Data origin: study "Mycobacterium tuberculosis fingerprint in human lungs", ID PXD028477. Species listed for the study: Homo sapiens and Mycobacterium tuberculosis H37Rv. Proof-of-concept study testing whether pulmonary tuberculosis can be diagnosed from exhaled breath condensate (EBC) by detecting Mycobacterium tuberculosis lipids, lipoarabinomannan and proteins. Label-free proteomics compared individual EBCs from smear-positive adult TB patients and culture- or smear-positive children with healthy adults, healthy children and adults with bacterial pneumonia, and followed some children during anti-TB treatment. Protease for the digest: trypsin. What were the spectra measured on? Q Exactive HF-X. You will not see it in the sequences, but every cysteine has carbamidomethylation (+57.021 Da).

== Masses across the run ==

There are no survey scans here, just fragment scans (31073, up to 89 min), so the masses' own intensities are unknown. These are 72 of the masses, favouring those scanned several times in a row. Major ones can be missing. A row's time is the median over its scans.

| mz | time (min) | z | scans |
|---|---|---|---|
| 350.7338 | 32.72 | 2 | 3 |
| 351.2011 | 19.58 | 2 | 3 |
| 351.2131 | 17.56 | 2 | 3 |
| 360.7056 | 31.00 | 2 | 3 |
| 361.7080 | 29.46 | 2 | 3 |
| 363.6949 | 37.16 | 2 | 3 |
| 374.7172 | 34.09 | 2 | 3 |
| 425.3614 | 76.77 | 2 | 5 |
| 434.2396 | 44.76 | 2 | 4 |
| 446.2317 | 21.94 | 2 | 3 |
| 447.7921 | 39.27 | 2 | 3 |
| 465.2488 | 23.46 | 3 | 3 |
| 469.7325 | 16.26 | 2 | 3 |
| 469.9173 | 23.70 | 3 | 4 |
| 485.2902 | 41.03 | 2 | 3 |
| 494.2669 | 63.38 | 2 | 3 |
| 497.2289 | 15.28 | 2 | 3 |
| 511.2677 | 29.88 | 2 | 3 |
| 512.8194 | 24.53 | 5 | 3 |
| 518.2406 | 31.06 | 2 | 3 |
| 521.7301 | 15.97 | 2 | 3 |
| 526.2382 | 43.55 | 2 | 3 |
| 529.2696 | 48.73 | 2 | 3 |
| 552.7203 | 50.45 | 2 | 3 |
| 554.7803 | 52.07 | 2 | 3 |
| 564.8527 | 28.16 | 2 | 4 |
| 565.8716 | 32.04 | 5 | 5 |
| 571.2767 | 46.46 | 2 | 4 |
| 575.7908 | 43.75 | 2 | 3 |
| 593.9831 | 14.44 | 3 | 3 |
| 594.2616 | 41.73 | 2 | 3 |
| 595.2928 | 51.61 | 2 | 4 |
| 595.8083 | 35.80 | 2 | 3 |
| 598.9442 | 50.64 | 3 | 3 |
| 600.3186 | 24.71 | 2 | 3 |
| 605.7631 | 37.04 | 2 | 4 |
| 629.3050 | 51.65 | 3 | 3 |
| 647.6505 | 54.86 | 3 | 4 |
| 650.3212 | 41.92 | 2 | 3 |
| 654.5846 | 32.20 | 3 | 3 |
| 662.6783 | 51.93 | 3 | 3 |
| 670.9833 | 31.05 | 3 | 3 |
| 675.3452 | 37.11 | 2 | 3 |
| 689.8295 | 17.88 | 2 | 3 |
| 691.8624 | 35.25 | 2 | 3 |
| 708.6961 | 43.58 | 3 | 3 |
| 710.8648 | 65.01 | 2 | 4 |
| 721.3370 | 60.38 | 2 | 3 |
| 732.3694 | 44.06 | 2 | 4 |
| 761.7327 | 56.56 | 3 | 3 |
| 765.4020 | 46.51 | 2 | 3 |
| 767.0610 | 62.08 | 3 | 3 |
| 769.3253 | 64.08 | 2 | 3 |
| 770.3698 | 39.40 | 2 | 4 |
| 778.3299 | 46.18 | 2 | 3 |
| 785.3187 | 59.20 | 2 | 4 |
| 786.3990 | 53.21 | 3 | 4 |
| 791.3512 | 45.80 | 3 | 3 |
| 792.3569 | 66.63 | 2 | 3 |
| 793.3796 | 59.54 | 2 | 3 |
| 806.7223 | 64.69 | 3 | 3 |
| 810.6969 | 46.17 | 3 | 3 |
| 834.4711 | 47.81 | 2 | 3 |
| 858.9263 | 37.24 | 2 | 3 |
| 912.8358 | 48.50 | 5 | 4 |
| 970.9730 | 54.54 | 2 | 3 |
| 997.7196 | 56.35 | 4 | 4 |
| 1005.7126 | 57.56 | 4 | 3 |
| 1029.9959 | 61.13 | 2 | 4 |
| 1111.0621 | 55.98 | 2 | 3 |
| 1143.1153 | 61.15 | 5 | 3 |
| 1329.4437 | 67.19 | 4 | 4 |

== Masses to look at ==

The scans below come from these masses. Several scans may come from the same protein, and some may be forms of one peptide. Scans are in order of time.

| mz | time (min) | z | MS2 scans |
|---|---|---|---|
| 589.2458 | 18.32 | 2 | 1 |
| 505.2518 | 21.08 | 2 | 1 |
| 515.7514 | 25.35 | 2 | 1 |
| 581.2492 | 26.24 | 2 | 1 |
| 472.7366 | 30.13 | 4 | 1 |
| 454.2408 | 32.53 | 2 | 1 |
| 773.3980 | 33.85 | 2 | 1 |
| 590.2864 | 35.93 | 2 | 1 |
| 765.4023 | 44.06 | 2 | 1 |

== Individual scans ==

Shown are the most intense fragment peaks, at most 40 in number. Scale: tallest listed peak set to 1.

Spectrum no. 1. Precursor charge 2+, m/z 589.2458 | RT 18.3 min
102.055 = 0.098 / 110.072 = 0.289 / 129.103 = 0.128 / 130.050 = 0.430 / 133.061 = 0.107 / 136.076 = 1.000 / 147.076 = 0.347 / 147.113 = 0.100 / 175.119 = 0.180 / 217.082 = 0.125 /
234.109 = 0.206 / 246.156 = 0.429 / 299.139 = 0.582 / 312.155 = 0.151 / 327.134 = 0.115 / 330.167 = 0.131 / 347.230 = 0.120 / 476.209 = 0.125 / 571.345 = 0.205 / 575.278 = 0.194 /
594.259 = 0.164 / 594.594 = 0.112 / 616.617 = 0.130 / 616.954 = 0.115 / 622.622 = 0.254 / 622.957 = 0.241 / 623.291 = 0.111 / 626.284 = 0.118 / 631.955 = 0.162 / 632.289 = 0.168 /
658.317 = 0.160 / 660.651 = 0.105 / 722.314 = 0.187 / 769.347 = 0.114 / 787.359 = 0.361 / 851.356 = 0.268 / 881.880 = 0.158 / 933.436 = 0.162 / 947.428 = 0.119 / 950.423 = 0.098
Peak annotations: {"immonium Y": 136.076, "a2": 299.139, "y2": 246.156, "y7-CH4SO": 787.359, "y7": 851.356, "y5": 575.278, "y6": 722.314, "y1": 175.119, "y6-CH4SO": 658.317, "y4": 476.209, "b2": 327.134, "immonium E": 102.055, "y8-CH4SO": 950.423}
ID: YYEM[Oxidation]VDDAR, 99%
From: Ribonucleoside-diphosphate reductase subunit alpha (nrdE, P9WH75, Mycobacterium tuberculosis)

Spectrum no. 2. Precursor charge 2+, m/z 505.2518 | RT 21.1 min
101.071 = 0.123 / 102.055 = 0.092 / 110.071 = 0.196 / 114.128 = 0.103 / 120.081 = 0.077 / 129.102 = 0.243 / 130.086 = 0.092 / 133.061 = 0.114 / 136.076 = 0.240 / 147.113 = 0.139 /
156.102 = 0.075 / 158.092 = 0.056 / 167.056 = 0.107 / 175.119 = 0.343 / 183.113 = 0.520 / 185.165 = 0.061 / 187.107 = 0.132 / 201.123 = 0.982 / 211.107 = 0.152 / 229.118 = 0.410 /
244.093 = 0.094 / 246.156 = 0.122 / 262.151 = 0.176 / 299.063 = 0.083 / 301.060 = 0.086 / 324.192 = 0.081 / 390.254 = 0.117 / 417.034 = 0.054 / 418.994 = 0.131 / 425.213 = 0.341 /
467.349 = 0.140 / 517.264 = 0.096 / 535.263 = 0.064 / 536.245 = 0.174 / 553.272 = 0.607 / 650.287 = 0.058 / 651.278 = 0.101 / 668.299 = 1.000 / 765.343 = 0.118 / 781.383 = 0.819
Peak annotations: {"y5": 668.299, "a2": 201.123, "y6": 781.383, "y4": 553.272, "b2": 229.118, "y1": 175.119, "y3": 425.213, "immonium Y": 136.076, "y2": 262.151, "y4-NH3": 536.245, "b2-H2O": 211.107, "immonium Q": 101.071, "y5-NH3": 651.278, "DQ internal": 244.093, "a1": 102.055, "b3-H2O": 324.192, "y4-H2O": 535.263, "y5-H2O": 650.287, "y1-NH3": 158.092}
ID: EVLDQYSR, 99%
From: Ribonucleoside-diphosphate reductase subunit alpha (nrdE, P9WH75, Mycobacterium tuberculosis)

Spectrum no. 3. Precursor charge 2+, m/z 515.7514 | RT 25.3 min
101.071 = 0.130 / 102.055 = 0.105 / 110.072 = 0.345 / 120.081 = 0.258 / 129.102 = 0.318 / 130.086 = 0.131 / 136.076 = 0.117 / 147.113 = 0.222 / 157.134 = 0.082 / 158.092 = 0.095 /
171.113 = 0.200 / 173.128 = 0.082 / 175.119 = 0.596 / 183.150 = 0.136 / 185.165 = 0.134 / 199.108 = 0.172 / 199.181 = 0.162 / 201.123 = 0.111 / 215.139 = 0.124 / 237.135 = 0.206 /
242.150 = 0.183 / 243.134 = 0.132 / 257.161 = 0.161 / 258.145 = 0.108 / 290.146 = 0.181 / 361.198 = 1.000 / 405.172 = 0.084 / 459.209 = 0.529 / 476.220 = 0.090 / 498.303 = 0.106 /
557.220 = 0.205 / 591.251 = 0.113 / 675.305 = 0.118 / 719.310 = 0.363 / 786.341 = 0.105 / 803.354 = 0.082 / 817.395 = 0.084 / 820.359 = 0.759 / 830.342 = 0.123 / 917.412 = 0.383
Peak annotations: {"y2": 361.198, "y6": 820.359, "y1": 175.119, "y7²⁺": 459.209, "y7": 917.412, "y5": 719.310, "PTQDD internal": 557.220, "PT-CO internal": 171.113, "PT internal": 199.108, "a2": 183.150, "immonium Q": 101.071, "y4": 591.251, "y1-NH3": 158.092, "y3": 476.220}
ID: IPTQDDWR, 99%
From: Ribonucleoside-diphosphate reductase subunit alpha (nrdE, P9WH75, Mycobacterium tuberculosis)

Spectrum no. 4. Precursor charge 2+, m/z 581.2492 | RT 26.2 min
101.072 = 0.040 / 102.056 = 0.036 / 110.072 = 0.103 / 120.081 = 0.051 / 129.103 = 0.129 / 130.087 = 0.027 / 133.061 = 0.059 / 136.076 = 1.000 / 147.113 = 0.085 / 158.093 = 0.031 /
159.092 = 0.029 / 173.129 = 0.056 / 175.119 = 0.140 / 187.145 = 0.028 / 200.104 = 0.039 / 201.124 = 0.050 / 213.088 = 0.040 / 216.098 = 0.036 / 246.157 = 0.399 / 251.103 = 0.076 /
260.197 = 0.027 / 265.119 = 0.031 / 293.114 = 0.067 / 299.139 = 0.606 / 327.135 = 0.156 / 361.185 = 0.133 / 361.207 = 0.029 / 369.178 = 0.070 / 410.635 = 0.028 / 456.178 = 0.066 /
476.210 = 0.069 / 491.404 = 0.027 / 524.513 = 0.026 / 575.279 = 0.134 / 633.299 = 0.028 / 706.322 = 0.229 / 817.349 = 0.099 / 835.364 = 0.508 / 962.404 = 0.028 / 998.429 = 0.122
Against scan 1, this peptide measures about 15.99 Da lighter. Shared peaks include scan 1's b2, y1, y2, y4 and y5. Moved by the same mass: scan 1's y6 to 706.322, y7 to 835.364.
Peak annotations: {"immonium Y": 136.076, "a2": 299.139, "y7": 835.364, "y2": 246.157, "y6": 706.322, "b2": 327.135, "y1": 175.119, "y5": 575.279, "y3": 361.185, "y8": 998.429, "y7-H2O": 817.349, "y4": 476.210, "YE internal": 293.114, "b3": 456.178, "immonium E": 102.056, "y1-NH3": 158.093, "YE-CO internal": 265.119}
ID: YYEMVDDAR, 99%
From: Ribonucleoside-diphosphate reductase subunit alpha (nrdE, P9WH75, Mycobacterium tuberculosis)

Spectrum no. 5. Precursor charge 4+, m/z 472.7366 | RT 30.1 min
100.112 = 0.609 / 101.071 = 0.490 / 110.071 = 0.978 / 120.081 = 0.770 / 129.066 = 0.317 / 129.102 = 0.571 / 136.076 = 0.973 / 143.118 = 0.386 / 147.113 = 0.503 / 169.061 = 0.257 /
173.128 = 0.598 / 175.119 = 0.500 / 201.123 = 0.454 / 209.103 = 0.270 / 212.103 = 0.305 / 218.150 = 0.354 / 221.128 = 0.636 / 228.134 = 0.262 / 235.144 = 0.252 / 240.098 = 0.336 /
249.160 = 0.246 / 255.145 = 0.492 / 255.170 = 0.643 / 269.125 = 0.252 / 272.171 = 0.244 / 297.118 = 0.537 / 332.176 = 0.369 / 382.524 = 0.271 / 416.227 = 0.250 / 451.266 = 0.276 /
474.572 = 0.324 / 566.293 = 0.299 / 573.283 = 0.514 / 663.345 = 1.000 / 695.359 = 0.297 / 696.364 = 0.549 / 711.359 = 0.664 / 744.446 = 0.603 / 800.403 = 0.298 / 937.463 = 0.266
Peak annotations: {"y5": 663.345, "immonium H": 110.071, "immonium Y": 136.076, "y11²⁺": 711.359, "b4": 297.118, "y9²⁺": 573.283, "y1": 175.119, "immonium Q": 101.071, "y5²⁺": 332.176, "b3": 240.098, "y11³⁺": 474.572, "GA internal": 129.066, "a3": 212.103, "y4": 566.293, "y6": 800.403, "y3": 451.266, "y9³⁺": 382.524, "HA internal": 209.103, "y7": 937.463, "GAV internal": 228.134, "b2": 169.061, "a4": 269.125}
ID: [Gln->pyro-Glu]-QGAGAVYLHAHHPDIYR, 99%
From: Ribonucleoside-diphosphate reductase subunit alpha (nrdE, P9WH75, Mycobacterium tuberculosis)

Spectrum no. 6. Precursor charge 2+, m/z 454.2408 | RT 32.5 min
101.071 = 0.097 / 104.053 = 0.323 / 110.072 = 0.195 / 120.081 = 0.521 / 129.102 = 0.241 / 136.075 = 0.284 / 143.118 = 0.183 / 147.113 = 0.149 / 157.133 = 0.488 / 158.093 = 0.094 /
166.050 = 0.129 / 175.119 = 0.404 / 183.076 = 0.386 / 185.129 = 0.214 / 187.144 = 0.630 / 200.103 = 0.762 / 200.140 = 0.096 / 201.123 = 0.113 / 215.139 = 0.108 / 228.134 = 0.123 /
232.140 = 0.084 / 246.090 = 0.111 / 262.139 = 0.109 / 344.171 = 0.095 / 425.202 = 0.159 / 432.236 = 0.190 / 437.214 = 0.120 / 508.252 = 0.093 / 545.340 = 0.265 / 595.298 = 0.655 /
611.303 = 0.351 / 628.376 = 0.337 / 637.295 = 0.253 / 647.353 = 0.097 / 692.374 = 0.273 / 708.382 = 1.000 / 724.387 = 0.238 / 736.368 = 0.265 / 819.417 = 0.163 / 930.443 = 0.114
Peak annotations: {"y5": 708.382, "b2": 200.103, "y4": 595.298, "y1": 175.119, "b2-NH3": 183.076, "immonium Y": 136.075, "y3": 432.236, "y6-NH3": 819.417, "immonium Q": 101.071, "y2-NH3": 344.171, "y1-NH3": 158.093}
ID: AQIYAWR, 90%
From: Ribonucleoside-diphosphate reductase subunit alpha (nrdE, P9WH75, Mycobacterium tuberculosis)

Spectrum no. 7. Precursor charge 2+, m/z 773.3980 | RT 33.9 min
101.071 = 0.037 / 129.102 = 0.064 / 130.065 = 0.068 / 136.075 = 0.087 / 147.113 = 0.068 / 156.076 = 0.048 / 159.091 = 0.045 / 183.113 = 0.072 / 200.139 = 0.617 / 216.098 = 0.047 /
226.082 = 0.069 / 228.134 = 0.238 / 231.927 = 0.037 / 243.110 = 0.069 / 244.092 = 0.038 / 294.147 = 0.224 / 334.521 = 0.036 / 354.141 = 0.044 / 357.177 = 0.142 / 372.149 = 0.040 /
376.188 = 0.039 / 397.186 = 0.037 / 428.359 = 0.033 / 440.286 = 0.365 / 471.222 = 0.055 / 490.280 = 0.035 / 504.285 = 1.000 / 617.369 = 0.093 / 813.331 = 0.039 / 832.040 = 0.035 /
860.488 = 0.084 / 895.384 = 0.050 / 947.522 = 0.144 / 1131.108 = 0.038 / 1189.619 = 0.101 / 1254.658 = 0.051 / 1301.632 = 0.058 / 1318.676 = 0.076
Peak annotations: {"y4": 504.285, "a2": 200.139, "y4-CH4SO": 440.286, "b2": 228.134, "y2": 294.147, "y9": 947.522, "b3": 357.177, "y11": 1189.619, "y5": 617.369, "y8": 860.488, "y12": 1318.676, "EN-H2O internal": 226.082, "NQ internal": 243.110, "y1": 147.113, "y1-H2O": 129.102, "y12-NH3": 1301.632, "b4": 471.222, "QS internal": 216.098, "ENQ-H2O internal": 354.141, "ENQ internal": 372.149, "b8-NH3": 813.331, "EN internal": 244.092, "immonium Q": 101.071}
ID: NIENQSSGVIPIM[Oxidation]K, 99%
From: Ribonucleoside-diphosphate reductase subunit alpha (nrdE, P9WH75, Mycobacterium tuberculosis)

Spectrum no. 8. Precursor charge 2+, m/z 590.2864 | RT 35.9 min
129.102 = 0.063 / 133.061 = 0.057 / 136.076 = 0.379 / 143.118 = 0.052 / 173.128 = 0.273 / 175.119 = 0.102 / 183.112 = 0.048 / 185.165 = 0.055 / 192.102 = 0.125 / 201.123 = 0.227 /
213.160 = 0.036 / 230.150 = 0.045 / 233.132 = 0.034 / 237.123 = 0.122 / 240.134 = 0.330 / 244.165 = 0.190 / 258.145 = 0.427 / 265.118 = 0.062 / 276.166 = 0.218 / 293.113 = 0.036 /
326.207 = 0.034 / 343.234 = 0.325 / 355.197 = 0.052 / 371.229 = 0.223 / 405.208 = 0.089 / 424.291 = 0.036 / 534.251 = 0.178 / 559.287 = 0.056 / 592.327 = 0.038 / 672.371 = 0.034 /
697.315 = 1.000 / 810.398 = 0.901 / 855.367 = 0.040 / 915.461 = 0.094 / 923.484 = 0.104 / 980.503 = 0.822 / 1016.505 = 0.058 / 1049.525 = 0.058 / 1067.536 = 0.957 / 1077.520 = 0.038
Peak annotations: {"immonium Y": 136.076, "y2": 244.165, "a2": 237.123, "y7": 915.461, "y1-H2O": 129.102, "b2": 265.118, "y8": 1016.505, "y4": 559.287, "y3-H2O": 355.197, "y5": 672.371}
ID: YTDQIWEPK, 90%
From: Ribonucleoside-diphosphate reductase subunit alpha (nrdE, P9WH75, Mycobacterium tuberculosis)
Another precursor seems to contribute: ISGLIYEETR, charge 2, m/z 590.81; its peaks: y1 175.119, b2 201.123, b3 258.145, y2 276.166, b4 371.229, y3 405.208, y4 534.251, y5 697.315, y6 810.398, y7 923.484, y8 980.503, y9 1067.536

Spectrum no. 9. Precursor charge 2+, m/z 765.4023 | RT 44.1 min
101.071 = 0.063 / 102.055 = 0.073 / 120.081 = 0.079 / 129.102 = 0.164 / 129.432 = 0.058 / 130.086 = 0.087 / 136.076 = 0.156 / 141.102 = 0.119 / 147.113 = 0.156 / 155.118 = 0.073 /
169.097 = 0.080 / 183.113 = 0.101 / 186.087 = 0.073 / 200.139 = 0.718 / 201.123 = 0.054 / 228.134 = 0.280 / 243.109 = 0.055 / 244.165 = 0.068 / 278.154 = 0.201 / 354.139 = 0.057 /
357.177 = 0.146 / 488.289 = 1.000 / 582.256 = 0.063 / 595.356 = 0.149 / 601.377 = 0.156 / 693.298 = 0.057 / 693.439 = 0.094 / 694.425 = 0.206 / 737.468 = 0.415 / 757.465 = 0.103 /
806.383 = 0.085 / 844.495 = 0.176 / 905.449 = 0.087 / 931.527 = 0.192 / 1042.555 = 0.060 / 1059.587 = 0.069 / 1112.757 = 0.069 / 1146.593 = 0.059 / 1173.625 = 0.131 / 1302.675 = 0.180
Against scan 7, the neutral mass is about 15.99 Da lighter. The peaks in common include that scan's b2, b3 and y1. Moved by the same mass: that scan's y2 to 278.154, y4 to 488.289, y5 to 601.377, y8 to 844.495, y9 to 931.527.
Peak annotations: {"y4": 488.289, "a2": 200.139, "b2": 228.134, "y2": 278.154, "y9": 931.527, "y12": 1302.675, "y8": 844.495, "y1-H2O": 129.102, "y1": 147.113, "y5": 601.377, "b3": 357.177, "y11": 1173.625, "y7": 757.465, "y1-NH3": 130.086, "immonium E": 102.055, "y10": 1059.587, "immonium Q": 101.071, "b5-NH3": 582.256, "y10-NH3": 1042.555, "NQ internal": 243.109}
ID: NIENQSSGVIPIMK, 99%
From: Ribonucleoside-diphosphate reductase subunit alpha (nrdE, P9WH75, Mycobacterium tuberculosis)

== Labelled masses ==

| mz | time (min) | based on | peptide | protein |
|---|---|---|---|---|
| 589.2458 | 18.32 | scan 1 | YYEM[Oxidation]VDDAR | nrdE |
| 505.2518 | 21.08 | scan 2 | EVLDQYSR | nrdE |
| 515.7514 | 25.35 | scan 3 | IPTQDDWR | nrdE |
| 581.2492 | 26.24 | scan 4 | YYEMVDDAR | nrdE |
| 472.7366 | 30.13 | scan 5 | [Gln->pyro-Glu]-QGAGAVYLHAHHPDIYR | nrdE |
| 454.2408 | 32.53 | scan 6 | AQIYAWR | nrdE |
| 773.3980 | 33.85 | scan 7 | NIENQSSGVIPIM[Oxidation]K | nrdE |
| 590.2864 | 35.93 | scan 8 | YTDQIWEPK | nrdE |
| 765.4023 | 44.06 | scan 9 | NIENQSSGVIPIMK | nrdE |

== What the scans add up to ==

- Scans 1, 2, 3, 4, 5, 6, 7, 8 and 9: 7 peptides of Ribonucleoside-diphosphate reductase subunit alpha (nrdE, P9WH75, Mycobacterium tuberculosis). These scans cover residues 86-93, 234-247, 263-279, 342-350, 548-556, 571-578 and 690-696 of its 725 residues.